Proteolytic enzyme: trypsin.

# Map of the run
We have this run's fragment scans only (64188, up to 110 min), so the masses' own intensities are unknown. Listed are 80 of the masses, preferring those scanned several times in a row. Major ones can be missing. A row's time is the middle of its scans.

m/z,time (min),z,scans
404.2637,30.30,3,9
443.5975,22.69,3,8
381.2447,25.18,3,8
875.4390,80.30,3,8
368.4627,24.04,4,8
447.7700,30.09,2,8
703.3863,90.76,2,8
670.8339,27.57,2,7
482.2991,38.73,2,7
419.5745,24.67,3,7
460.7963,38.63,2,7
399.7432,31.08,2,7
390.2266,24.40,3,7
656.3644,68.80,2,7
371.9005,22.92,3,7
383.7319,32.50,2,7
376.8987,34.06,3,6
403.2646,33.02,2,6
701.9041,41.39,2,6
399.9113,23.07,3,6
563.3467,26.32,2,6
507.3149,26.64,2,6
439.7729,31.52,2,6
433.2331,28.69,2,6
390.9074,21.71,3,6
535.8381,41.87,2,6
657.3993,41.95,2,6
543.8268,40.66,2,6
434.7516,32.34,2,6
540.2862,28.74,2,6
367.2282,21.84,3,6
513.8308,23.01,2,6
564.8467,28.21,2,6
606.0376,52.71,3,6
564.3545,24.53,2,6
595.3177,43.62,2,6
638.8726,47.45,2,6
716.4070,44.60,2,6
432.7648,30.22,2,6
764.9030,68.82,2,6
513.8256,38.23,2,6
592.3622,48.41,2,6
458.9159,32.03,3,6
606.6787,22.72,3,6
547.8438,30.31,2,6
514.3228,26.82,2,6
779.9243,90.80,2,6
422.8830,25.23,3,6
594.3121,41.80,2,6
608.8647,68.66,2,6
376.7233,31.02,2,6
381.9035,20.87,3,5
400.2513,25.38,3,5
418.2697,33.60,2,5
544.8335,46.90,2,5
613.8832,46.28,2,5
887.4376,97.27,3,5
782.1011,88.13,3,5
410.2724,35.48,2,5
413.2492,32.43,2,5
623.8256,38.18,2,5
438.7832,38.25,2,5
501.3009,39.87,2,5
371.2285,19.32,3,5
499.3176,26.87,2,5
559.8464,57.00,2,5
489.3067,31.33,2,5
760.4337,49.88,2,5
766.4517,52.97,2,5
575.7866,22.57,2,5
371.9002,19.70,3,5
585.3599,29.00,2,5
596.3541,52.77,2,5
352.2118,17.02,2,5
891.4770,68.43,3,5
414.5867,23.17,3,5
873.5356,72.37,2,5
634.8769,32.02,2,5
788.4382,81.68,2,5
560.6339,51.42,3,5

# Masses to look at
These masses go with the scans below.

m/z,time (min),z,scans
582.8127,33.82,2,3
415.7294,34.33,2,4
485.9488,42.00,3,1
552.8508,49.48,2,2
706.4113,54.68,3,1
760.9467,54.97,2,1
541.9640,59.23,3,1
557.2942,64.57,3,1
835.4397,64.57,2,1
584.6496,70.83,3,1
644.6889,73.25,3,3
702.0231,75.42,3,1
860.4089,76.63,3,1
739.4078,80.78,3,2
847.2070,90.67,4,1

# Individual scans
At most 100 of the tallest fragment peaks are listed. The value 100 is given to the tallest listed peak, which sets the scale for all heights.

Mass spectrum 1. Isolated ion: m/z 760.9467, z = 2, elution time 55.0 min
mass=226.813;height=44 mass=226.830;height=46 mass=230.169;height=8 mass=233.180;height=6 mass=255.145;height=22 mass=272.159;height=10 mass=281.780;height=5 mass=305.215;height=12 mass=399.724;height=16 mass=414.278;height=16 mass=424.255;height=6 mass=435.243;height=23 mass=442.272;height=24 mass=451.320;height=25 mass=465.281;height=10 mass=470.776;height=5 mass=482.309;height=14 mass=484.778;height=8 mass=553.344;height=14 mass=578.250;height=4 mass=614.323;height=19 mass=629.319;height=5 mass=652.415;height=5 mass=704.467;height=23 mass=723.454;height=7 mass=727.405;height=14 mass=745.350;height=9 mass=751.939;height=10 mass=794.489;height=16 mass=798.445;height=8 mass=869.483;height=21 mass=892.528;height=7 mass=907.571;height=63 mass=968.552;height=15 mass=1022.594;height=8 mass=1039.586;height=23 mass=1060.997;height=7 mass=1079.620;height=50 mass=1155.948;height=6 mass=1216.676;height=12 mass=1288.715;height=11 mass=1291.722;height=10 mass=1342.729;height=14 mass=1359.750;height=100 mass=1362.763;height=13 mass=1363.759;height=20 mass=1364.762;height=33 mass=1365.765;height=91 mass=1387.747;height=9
Assigned peaks: y9 at 907.571 | y11 at 1079.620 | b1 at 442.272 | b8 at 1039.586 | b6++ at 435.243 | y2-NH3 at 255.145 | b6 at 869.483 | b3 at 614.323 | y8 at 794.489 | a1 at 414.278 | b7 at 968.552 | y5 at 553.344 | b4 at 727.405 | y4 at 482.309 | tag ion at 305.215 | parent-H2O++ at 751.939 | y4-NH3 at 465.281 | b7++ at 484.778 | b5 at 798.445 | y10 at 1022.594 | y7 at 723.454 | y6 at 652.415
Best candidate: [+304.2071]-HGDLAAVAPLPR [99%]

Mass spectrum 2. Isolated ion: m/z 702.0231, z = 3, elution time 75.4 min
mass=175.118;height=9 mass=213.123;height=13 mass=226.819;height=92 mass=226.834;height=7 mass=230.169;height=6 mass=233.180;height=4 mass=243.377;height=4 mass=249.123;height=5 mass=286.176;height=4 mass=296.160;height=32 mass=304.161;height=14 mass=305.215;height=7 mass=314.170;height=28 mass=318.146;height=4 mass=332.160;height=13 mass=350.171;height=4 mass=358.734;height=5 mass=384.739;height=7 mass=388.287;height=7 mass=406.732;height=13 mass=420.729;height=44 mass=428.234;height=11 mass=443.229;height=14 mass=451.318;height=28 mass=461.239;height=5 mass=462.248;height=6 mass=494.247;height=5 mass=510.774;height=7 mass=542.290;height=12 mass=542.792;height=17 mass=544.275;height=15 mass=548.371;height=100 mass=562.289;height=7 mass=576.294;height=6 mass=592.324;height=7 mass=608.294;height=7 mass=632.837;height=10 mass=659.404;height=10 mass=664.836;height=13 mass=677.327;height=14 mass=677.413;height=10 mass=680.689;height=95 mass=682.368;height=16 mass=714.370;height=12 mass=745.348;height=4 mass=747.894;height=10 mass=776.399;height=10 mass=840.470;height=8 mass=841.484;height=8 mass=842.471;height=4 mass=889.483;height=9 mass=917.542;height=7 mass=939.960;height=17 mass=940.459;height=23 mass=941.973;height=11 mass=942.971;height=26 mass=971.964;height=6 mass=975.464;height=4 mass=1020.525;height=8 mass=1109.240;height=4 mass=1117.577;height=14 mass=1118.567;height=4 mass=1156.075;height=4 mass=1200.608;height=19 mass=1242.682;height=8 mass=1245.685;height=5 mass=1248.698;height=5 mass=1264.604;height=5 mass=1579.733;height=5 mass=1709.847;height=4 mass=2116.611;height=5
Assigned peaks: parent-CH4SO+++ at 680.689 | b4++ at 420.729 | y10-CH4SO at 1200.608 | y2 at 304.161 | y9 at 1117.577 | y5 at 677.327 | b8++ at 664.836 | b9++ at 714.370 | y6 at 776.399 | y1 at 175.118 | y7 at 889.483 | y8 at 1020.525 | b7++ at 608.294 | tag ion at 305.215 | b5++ at 494.247 | y10 at 1264.604
Best candidate: [+304.2071]-RYTDM[+15.9949]PMLVMLEER [99%]

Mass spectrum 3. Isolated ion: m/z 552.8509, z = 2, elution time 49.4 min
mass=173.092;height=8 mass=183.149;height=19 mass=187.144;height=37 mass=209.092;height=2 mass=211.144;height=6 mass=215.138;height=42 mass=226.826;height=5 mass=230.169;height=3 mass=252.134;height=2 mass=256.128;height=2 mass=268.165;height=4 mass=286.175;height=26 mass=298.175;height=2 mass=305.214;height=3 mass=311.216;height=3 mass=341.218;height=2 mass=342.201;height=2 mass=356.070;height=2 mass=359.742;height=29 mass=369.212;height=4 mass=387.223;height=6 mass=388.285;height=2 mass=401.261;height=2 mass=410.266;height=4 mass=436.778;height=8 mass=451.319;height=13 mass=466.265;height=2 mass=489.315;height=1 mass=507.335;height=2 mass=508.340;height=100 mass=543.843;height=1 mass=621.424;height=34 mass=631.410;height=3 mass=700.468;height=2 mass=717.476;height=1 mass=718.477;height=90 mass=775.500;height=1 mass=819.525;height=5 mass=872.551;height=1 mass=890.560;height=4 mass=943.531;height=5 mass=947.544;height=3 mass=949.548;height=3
Assigned peaks: y2 at 508.340 | y4 at 718.477 | b2 at 215.138 | a2 at 187.144 | y3 at 621.424 | y4++ at 359.742 | b3 at 286.175 | int(PI-CO) at 183.149 | y1 at 451.319 | int(AT) at 173.092 | y6-H2O++ at 436.778 | int(PI) at 211.144 | b4 at 387.223 | y5 at 819.525 | y6 at 890.560 | y5++ at 410.266 | b4-H2O at 369.212 | b3-H2O at 268.165 | tag ion at 305.214 | y5-H2O++ at 401.261 | y4-H2O at 700.468 | b5-H2O at 466.265 | parent-H2O++ at 543.843 | y6-H2O at 872.551
Best candidate: TLATPIGK[+304.2071] [99%]

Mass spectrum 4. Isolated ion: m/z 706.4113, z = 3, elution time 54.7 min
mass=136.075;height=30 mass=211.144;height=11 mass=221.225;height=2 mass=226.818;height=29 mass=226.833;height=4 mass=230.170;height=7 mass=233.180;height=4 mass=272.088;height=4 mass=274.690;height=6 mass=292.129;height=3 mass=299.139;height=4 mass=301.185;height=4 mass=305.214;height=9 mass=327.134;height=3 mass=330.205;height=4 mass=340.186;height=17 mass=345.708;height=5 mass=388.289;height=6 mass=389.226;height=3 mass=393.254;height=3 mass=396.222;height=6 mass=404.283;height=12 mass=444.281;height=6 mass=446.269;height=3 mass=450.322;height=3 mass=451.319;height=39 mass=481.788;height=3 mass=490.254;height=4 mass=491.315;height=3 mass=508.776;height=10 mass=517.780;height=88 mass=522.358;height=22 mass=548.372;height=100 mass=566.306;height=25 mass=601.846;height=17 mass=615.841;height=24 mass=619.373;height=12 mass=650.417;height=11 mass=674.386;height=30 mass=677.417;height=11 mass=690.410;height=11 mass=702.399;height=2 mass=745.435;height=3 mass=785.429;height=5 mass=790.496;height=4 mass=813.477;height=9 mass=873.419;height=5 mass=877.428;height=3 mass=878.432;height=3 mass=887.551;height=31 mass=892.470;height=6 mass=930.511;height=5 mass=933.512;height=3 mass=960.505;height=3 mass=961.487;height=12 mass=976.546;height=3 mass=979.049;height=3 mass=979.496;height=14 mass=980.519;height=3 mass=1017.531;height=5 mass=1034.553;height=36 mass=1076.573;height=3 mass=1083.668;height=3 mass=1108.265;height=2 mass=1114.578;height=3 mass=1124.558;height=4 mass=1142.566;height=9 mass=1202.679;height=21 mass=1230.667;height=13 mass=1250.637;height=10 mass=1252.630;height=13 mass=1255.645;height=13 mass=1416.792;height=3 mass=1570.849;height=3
Assigned peaks: y2 at 548.372 | b7++ at 517.780 | y1 at 451.319 | b7 at 1034.553 | y5 at 887.551 | b8++ at 566.306 | b9++ at 615.841 | a9 at 1202.679 | int(PLE) at 340.186 | b9 at 1230.667 | int(PL) at 211.144 | y3 at 677.417 | b7-H2O++ at 508.776 | tag ion at 305.214 | y5++ at 444.281 | y2++ at 274.690 | b12++ at 785.429 | b7-NH3 at 1017.531 | y3-H2O++ at 330.205 | y4 at 790.496 | y7 at 1083.668 | b8-NH3 at 1114.578
Best candidate: [+304.2071]-RVGNSTDPVPLEPK[+304.2071] [98%]

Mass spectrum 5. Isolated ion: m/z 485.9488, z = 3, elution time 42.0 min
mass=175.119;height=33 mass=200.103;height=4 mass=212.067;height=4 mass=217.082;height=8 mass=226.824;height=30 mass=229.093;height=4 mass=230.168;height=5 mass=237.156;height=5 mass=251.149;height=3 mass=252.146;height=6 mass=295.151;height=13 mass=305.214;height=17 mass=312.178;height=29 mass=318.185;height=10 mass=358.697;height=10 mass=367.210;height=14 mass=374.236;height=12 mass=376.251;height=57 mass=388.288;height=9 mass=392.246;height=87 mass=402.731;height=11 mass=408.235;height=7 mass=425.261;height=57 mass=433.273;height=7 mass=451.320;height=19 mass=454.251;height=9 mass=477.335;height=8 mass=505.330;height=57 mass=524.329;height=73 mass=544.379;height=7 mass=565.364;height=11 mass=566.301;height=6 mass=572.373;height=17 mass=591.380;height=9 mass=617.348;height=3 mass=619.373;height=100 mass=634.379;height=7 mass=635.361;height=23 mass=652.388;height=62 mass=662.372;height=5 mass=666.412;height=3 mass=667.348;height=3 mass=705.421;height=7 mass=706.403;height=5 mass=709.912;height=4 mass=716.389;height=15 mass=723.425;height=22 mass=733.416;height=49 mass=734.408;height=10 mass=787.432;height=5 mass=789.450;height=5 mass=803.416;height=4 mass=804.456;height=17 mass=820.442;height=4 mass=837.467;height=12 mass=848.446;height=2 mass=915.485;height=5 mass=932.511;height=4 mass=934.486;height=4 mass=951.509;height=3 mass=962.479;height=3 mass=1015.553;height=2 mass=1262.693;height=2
Assigned peaks: b3 at 619.373 | b1 at 392.246 | y4 at 524.329 | y5 at 652.388 | y3 at 425.261 | b2 at 505.330 | b4 at 733.416 | y1 at 175.119 | y2 at 312.178 | y5-NH3 at 635.361 | y6 at 723.425 | tag ion at 305.214 | b5 at 804.456 | b4-NH3 at 716.389 | y2-NH3 at 295.151 | y7 at 837.467 | y5-NH3++ at 318.185 | a3 at 591.380 | a2 at 477.335 | a4 at 705.421 | y3-NH3 at 408.235 | y6-NH3 at 706.403 | b5-NH3 at 787.432 | b6-NH3 at 915.485 | y7-NH3 at 820.442 | b6 at 932.511 | y8-NH3 at 934.486 | int(NN) at 229.093 | int(AQ) at 200.103 | y8 at 951.509 | int(LH) at 251.149
Best candidate: [+304.2071]-SLNNAQVLHR [99%]

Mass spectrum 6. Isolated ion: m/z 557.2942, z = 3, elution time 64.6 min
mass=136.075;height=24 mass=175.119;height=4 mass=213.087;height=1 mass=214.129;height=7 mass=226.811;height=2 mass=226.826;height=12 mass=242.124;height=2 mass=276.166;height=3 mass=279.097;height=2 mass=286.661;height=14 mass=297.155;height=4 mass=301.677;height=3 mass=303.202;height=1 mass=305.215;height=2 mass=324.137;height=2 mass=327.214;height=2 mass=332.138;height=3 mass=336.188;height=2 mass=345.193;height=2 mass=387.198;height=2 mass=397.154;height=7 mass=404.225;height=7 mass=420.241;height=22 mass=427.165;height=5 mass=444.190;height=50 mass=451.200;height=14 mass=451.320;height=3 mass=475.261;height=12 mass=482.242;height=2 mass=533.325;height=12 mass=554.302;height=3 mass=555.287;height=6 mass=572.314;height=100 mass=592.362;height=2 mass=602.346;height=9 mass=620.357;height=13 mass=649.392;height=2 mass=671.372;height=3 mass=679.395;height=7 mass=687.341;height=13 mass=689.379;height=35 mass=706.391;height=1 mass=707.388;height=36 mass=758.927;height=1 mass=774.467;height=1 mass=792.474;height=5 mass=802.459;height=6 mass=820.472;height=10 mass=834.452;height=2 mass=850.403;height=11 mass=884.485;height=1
Assigned peaks: y5 at 572.314 | b4 at 707.388 | b4-H2O at 689.379 | Y immonium at 136.075 | b1 at 420.241 | y5++ at 286.661 | y6 at 687.341 | b3 at 620.357 | y4 at 475.261 | b2 at 533.325 | y7 at 850.403 | b5 at 820.472 | b3-H2O at 602.346 | a4 at 679.395 | y3 at 404.225 | y5-NH3 at 555.287 | b5-H2O at 802.459 | a5 at 792.474 | y1 at 175.119 | int(PAQ) at 297.155 | y2 at 276.166 | y5-H2O at 554.302 | int(YD) at 279.097 | tag ion at 305.215 | a3 at 592.362 | y3-NH3 at 387.198 | int(DP) at 213.087
Best candidate: [+304.2071]-DLSSLYDPAQTR [99%]

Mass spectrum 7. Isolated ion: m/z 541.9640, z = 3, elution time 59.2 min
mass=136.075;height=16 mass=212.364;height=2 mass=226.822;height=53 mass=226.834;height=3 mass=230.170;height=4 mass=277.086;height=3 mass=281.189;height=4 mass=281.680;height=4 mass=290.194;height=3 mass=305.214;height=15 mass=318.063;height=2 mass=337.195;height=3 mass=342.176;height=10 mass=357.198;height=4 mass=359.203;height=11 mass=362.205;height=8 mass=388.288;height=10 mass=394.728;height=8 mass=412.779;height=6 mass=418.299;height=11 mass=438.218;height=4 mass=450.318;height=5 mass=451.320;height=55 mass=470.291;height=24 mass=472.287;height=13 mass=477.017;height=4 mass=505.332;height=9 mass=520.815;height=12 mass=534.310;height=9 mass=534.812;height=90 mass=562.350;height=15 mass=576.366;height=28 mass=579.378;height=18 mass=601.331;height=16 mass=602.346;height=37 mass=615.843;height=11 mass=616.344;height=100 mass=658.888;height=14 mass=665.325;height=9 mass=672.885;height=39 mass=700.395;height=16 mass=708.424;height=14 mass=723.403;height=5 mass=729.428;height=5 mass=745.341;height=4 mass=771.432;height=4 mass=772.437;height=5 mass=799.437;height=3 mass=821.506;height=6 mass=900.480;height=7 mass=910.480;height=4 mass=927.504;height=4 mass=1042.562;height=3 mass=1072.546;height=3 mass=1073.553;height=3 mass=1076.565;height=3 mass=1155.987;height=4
Assigned peaks: b3 at 576.366 | y6 at 700.395 | y5 at 601.331 | tag ion at 305.214 | y4 at 472.287 | y3 at 359.203 | b1 at 418.299 | y3-NH3 at 342.176 | b2 at 505.332 | y8 at 900.480 | y7 iso1 at 772.437 | b4 at 723.403 | y7 at 771.432
Best candidate: [+304.2071]-LSAM[+15.9949]EAVEIPSR with an M+1 precursor [99%]

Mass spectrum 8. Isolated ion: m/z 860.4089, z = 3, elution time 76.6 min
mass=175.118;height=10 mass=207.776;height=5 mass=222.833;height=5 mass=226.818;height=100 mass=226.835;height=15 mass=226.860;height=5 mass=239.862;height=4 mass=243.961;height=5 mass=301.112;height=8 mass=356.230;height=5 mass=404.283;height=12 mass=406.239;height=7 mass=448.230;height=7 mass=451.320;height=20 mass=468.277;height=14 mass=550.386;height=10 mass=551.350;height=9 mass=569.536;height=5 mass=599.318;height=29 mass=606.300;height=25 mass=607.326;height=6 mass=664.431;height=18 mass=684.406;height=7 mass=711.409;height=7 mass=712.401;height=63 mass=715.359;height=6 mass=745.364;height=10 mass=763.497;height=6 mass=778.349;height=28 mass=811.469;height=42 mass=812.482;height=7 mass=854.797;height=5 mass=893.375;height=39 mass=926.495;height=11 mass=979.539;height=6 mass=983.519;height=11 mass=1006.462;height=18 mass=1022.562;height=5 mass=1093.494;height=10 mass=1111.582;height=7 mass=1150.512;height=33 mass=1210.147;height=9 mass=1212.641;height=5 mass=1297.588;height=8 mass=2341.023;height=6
Assigned peaks: b3 at 712.401 | b4 at 811.469 | y9 at 893.375 | y12 at 1150.512 | b2 at 599.318 | y8 at 778.349 | y6 at 606.300 | y10 at 1006.462 | b1 at 468.277 | b6 at 983.519 | b5 at 926.495 | y11 at 1093.494 | y1 at 175.118 | y13 at 1297.588 | int(DGQ) at 301.112 | b7 at 1111.582 | a3 at 684.406 | y4 at 448.230
Best candidate: [+304.2071]-YMLVDGQGNFGSIDGDSAAAMR [99%]

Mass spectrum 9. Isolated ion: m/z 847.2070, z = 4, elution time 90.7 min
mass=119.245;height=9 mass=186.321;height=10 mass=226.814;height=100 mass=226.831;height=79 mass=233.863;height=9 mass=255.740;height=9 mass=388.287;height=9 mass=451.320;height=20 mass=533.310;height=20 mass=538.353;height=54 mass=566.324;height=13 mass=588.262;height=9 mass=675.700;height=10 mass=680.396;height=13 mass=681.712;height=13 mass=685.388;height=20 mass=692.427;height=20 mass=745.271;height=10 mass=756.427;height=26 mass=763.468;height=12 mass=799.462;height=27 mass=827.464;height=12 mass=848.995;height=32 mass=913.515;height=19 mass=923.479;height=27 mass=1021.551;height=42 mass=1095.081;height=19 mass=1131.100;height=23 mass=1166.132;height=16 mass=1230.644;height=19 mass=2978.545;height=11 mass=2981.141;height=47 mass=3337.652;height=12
Assigned peaks: y2 at 538.353 | b13++ at 1021.551 | b10++ at 848.995 | b9++ at 799.462 | b6 at 923.479 | y4 at 756.427 | y1 at 451.320 | y3 at 685.388 | y4-CH4SO at 692.427 | b17++ at 1230.644 | b14++ at 1095.081 | b11++ at 913.515 | b16++ at 1166.132 | b3 at 680.396 | y5 at 827.464 | y5-CH4SO at 763.468
Best candidate: [+304.2071]-FEVGEGIEK[+304.2071]VETDFAAEVAAM[+15.9949]SK[+304.2071] [99%]

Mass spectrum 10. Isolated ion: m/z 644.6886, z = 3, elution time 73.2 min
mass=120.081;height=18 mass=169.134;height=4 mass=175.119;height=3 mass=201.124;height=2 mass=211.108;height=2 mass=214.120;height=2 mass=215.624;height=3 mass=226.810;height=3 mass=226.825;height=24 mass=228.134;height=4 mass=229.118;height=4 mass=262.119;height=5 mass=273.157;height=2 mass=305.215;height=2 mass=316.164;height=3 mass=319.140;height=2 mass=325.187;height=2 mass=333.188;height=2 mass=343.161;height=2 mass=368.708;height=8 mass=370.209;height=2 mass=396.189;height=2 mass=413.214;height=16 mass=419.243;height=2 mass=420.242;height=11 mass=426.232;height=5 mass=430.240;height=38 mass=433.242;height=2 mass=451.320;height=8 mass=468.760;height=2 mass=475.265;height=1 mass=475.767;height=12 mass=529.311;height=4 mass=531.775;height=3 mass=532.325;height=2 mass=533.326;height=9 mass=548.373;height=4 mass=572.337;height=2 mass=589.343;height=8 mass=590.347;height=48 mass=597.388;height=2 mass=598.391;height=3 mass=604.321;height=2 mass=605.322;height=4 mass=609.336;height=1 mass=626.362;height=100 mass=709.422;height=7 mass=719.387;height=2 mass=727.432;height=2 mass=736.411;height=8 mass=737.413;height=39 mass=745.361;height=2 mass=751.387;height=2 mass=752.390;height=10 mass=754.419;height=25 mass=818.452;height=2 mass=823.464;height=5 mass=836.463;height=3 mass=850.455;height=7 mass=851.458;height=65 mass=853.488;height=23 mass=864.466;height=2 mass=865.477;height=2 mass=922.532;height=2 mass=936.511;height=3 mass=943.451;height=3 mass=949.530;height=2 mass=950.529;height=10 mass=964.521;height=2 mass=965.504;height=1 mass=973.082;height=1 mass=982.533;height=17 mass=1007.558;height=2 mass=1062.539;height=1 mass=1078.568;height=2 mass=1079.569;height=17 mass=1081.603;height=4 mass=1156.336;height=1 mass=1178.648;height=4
Assigned peaks: y6 at 626.362 | b5 at 851.458 | b3 at 590.347 | b4 at 737.413 | y4 at 430.240 | y7 at 754.419 | y8 at 853.488 | F immonium at 120.081 | b7 at 1079.569 | y9 at 982.533 | y4-NH3 at 413.214 | b1 at 420.242 | b6 at 950.529 | b2 at 533.326 | y7-H2O at 736.411 | y7-H2O++ at 368.708 | a4 at 709.422 | a5 at 823.464 | int(FN) at 262.119 | int(VQ) at 228.134 | y10 at 1081.603 | y5 at 529.311 | b8 at 1178.648 | int(VE) at 229.118 | y1 at 175.119 | y3-NH3 at 316.164 | y8-NH3 at 836.463 | y4++ at 215.624 | a6 at 922.532 | int(VE-H2O) at 211.108 | int(NVE) at 343.161 | int(VQP) at 325.187 | int(GFN) at 319.140 | y3 at 333.188 | int(VE-CO) at 201.124 | int(NV) at 214.120 | y9-H2O at 964.521 | b3-H2O at 572.337 | tag ion at 305.215 | b7-NH3 at 1062.539 | y9-NH3 at 965.504 | y6-NH3 at 609.336
Best candidate: [+304.2071]-DLGFNVEVQPVPGTR [99%]

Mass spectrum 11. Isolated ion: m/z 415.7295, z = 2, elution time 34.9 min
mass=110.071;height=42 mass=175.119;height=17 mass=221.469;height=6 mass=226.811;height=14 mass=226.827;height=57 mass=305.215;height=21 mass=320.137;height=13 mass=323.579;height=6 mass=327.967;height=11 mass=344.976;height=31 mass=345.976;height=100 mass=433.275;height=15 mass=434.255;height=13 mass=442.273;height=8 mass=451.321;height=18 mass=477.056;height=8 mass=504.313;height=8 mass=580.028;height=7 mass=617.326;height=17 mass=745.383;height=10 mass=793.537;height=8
Assigned peaks: none made
Best candidate: none found

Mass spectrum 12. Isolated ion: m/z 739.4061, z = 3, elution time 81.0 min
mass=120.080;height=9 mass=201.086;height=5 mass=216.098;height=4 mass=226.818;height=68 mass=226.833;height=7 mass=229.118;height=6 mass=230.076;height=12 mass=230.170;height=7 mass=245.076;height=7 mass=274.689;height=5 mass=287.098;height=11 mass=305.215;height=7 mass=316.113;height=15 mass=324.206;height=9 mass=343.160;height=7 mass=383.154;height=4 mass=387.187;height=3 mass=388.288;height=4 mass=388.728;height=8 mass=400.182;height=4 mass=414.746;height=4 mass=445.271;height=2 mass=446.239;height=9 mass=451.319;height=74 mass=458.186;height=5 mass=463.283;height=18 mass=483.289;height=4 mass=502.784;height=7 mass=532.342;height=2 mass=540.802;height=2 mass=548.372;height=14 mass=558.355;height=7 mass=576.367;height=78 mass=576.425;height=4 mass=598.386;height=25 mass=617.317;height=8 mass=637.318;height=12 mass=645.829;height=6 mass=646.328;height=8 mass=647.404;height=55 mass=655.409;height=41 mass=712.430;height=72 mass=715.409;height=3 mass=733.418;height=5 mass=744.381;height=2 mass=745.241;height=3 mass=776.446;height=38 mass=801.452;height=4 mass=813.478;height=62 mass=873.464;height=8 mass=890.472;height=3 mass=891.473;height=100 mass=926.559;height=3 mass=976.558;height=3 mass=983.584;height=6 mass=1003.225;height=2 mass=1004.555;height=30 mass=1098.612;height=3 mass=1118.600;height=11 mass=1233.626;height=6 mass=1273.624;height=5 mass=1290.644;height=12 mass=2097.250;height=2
Assigned peaks: b6 at 891.473 | b3 at 576.367 | y1 at 451.319 | y4 at 712.430 | y5 at 813.478 | b4 at 647.404 | y3 at 655.409 | b5 at 776.446 | b7 at 1004.555 | y2 at 598.386 | b2 at 463.283 | int(AED) at 316.113 | a3 at 548.372 | int(ND) at 230.076 | b10 at 1290.644 | int(NDG) at 287.098 | b8 at 1118.600 | F immonium at 120.080 | b6-H2O at 873.464 | tag ion at 305.215 | int(ED) at 245.076 | b3-H2O at 558.355 | int(DLN) at 343.160 | int(DL) at 229.118 | y7 at 983.584 | b9 at 1233.626 | int(DLND) at 458.186 | b10-NH3 at 1273.624 | int(AE) at 201.086 | int(TGG) at 216.098 | int(LNDG) at 400.182 | y7-H2O++ at 483.289 | y8 at 1098.612 | y6 at 926.559 | a7 at 976.558 | int(DGLT) at 387.187 | b2-H2O at 445.271 | y8-H2O++ at 540.802
Best candidate: [+304.2071]-GTIAEDLNDGLTGGFK[+304.2071] [99%]

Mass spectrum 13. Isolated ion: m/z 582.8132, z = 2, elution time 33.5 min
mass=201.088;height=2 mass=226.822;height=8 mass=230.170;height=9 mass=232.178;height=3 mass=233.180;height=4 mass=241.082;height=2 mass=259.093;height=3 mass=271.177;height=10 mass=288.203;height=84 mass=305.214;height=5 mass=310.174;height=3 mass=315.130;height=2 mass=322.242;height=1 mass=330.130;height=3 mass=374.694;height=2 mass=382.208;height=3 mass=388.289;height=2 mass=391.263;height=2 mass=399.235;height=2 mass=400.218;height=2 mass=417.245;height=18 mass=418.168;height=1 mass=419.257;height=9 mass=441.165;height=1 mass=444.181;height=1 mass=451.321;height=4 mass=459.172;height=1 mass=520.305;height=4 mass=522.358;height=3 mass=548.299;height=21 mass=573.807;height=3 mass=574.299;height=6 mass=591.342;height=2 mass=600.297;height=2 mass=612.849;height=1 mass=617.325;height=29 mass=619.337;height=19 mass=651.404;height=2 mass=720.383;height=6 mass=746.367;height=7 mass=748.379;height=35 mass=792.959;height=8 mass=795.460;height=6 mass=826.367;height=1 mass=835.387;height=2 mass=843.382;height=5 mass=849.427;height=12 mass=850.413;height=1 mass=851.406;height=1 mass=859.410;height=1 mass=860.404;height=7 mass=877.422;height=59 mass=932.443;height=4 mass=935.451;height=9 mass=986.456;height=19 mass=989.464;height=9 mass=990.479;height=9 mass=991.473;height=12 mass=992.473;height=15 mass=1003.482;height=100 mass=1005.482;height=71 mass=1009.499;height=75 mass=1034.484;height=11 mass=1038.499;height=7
Assigned peaks: y2 at 288.203 | b5 at 877.422 | b4 at 748.379 | y5 at 617.325 | b2 at 548.299 | b3 at 619.337 | y3 at 417.245 | a5 at 849.427 | y2-NH3 at 271.177 | b1 at 419.257 | y6 at 746.367 | a4 at 720.383 | parent-NH3++ at 574.299 | tag ion at 305.214 | a2 at 520.305 | int(EAE) at 330.130 | parent-H2O++ at 573.807 | int(EE) at 259.093 | a3 at 591.342 | int(EA) at 201.088 | y3-NH3 at 400.218 | int(EE-H2O) at 241.082 | y5-NH3 at 600.297 | a1 at 391.263 | y3-H2O at 399.235 | int(EAEE) at 459.172 | b5-H2O at 859.410
Best candidate: [+304.2071]-NEAEEIR [95%]

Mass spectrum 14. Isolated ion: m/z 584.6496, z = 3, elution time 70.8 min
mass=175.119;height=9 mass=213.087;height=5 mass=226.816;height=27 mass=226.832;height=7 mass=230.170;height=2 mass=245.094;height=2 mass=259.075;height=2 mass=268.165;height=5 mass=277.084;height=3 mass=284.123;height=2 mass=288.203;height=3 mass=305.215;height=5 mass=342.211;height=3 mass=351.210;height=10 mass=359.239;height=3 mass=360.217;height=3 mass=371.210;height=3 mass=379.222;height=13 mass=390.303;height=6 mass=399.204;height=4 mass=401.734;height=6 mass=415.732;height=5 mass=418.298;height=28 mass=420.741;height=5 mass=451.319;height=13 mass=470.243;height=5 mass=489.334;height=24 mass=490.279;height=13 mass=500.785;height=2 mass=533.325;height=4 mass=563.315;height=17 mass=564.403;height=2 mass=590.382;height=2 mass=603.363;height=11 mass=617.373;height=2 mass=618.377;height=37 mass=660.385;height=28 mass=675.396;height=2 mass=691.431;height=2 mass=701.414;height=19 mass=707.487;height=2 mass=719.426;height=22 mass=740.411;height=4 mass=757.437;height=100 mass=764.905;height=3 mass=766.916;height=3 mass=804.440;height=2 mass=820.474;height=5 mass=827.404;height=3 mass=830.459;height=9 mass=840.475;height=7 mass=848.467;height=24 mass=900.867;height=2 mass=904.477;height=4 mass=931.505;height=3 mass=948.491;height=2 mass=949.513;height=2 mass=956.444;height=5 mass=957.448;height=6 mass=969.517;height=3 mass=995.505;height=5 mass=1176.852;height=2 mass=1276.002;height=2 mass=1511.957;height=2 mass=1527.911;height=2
Assigned peaks: y7 at 757.437 | b3 at 618.377 | b1 at 418.298 | y6 at 660.385 | b5 at 848.467 | b2 at 489.334 | b4 at 719.426 | b4-H2O at 701.414 | parent-CH4SO+++ at 563.315 | y7++ at 379.222 | y4 at 490.279 | y5 at 603.363 | b5-H2O at 830.459 | y1 at 175.119 | y8-CH4SO at 840.475 | a1 at 390.303 | int(PGLMA) at 470.243 | b6 at 995.505 | tag ion at 305.215 | a5 at 820.474 | int(PGL) at 268.165 | y8 at 904.477 | y7-NH3 at 740.411 | int(PGLM) at 399.204 | y3 at 359.239 | b6-CH4SO at 931.505 | y2 at 288.203 | int(EM[+15.9949]) at 277.084 | y9-CH4SO at 969.517 | y3-NH3 at 342.211 | a4 at 691.431 | a3 at 590.382 | int(EM[+15.9949]-H2O) at 259.075 | int(M[+15.9949]P) at 245.094
Best candidate: [+304.2071]-IAETEM[+15.9949]PGLMALR [99%]

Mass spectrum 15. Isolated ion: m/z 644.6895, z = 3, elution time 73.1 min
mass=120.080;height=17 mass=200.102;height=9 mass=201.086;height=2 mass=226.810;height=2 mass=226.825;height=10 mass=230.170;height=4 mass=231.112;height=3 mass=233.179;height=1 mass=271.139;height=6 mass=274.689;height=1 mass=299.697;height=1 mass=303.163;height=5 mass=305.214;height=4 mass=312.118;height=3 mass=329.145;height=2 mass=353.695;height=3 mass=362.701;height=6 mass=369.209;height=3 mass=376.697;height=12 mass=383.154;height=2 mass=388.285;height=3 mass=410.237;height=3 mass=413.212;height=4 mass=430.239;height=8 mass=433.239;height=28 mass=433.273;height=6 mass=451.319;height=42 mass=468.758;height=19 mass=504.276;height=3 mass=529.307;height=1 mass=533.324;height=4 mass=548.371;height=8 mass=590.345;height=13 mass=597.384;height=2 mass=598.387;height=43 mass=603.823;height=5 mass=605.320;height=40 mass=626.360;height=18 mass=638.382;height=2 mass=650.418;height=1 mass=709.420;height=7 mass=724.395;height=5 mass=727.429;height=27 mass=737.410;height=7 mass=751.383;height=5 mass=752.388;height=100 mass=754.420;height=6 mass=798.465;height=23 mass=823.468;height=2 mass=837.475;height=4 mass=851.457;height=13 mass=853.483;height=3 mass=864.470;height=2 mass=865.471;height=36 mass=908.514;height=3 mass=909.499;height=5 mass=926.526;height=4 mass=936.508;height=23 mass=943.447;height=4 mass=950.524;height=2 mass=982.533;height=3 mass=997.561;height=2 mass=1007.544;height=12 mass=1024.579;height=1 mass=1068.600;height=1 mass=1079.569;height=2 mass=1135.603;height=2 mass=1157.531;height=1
The same precursor as scan 10 and at about the same time. Shared peaks include that scan's b6, b7, y4, y5, y6, y7, y8 and y9.
Assigned peaks: y6 at 626.360 | F immonium at 120.080 | b5 at 851.457 | b3 at 590.345 | y4 at 430.239 | b4 at 737.410 | a4 at 709.420 | y7 at 754.420 | y4-NH3 at 413.212 | b2 at 533.324 | tag ion at 305.214 | y8 at 853.483 | y9 at 982.533 | b6 at 950.524 | b7 at 1079.569 | y5 at 529.307
Best candidate: [+304.2071]-DLGFNVEVQPVPGTR [99%]

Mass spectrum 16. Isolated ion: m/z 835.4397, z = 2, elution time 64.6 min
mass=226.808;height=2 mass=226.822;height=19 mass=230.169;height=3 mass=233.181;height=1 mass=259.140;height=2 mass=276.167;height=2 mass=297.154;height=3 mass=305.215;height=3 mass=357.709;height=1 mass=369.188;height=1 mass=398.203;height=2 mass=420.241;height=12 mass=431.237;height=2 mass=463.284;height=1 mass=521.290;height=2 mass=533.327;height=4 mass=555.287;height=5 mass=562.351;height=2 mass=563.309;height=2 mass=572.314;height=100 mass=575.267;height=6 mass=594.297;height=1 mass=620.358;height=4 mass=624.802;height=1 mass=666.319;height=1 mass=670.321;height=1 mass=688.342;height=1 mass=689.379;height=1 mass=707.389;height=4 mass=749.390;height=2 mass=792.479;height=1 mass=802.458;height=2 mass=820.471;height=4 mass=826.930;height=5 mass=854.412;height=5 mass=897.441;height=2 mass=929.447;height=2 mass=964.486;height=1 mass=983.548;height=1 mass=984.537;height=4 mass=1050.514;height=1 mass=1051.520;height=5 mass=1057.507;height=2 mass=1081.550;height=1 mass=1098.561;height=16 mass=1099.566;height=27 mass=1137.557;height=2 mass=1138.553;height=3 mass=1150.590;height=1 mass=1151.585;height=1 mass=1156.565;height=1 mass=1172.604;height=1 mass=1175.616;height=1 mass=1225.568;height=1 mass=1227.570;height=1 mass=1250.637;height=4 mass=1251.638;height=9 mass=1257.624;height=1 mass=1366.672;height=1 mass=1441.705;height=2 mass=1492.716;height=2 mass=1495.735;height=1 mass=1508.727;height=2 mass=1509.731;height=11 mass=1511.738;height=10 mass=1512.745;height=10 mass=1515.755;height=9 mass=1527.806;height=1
Same neutral mass as scan 6, at another charge and at about the same time. The peaks in common include scan 6's b1, b2, b3, b4, b5, y2 and y5.
Assigned peaks: y5 at 572.314 | b7 at 1098.561 | b1 at 420.241 | y5-NH3 at 555.287 | parent-NH3++ at 826.930 | y11 at 1250.637 | b4 at 707.389 | b5 at 820.471 | b3 at 620.358 | b2 at 533.327 | int(PAQ) at 297.154 | tag ion at 305.215 | b5-H2O at 802.458 | y2 at 276.167 | y2-NH3 at 259.140 | y10 at 1137.557 | int(PAQT) at 398.203 | y9 at 1050.514 | a5 at 792.479 | b6 at 983.548 | b4-H2O at 689.379 | y6-NH3 at 670.321
Best candidate: [+304.2071]-DLSSLYDPAQTR [99%]
Probable co-eluting peptide: [+304.2071]-YWENHDVTVQAYSSAQFR (3+), giving b4 at 897.441 | y8 at 929.447 | y9 at 1057.507 | y11 at 1257.624

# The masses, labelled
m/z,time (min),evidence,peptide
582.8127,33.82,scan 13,[+304.2071]-NEAEEIR
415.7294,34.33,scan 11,not assigned
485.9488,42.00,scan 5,[+304.2071]-SLNNAQVLHR
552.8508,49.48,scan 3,TLATPIGK[+304.2071]
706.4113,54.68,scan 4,[+304.2071]-RVGNSTDPVPLEPK[+304.2071]
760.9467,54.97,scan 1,[+304.2071]-HGDLAAVAPLPR
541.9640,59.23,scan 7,[+304.2071]-LSAM[+15.9949]EAVEIPSR with an M+1 precursor
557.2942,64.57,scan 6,[+304.2071]-DLSSLYDPAQTR
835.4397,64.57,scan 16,[+304.2071]-DLSSLYDPAQTR
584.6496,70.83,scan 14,[+304.2071]-IAETEM[+15.9949]PGLMALR
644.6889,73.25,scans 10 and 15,[+304.2071]-DLGFNVEVQPVPGTR
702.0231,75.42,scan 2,[+304.2071]-RYTDM[+15.9949]PMLVMLEER
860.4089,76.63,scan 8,[+304.2071]-YMLVDGQGNFGSIDGDSAAAMR
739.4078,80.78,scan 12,[+304.2071]-GTIAEDLNDGLTGGFK[+304.2071]
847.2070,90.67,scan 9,[+304.2071]-FEVGEGIEK[+304.2071]VETDFAAEVAAM[+15.9949]SK[+304.2071]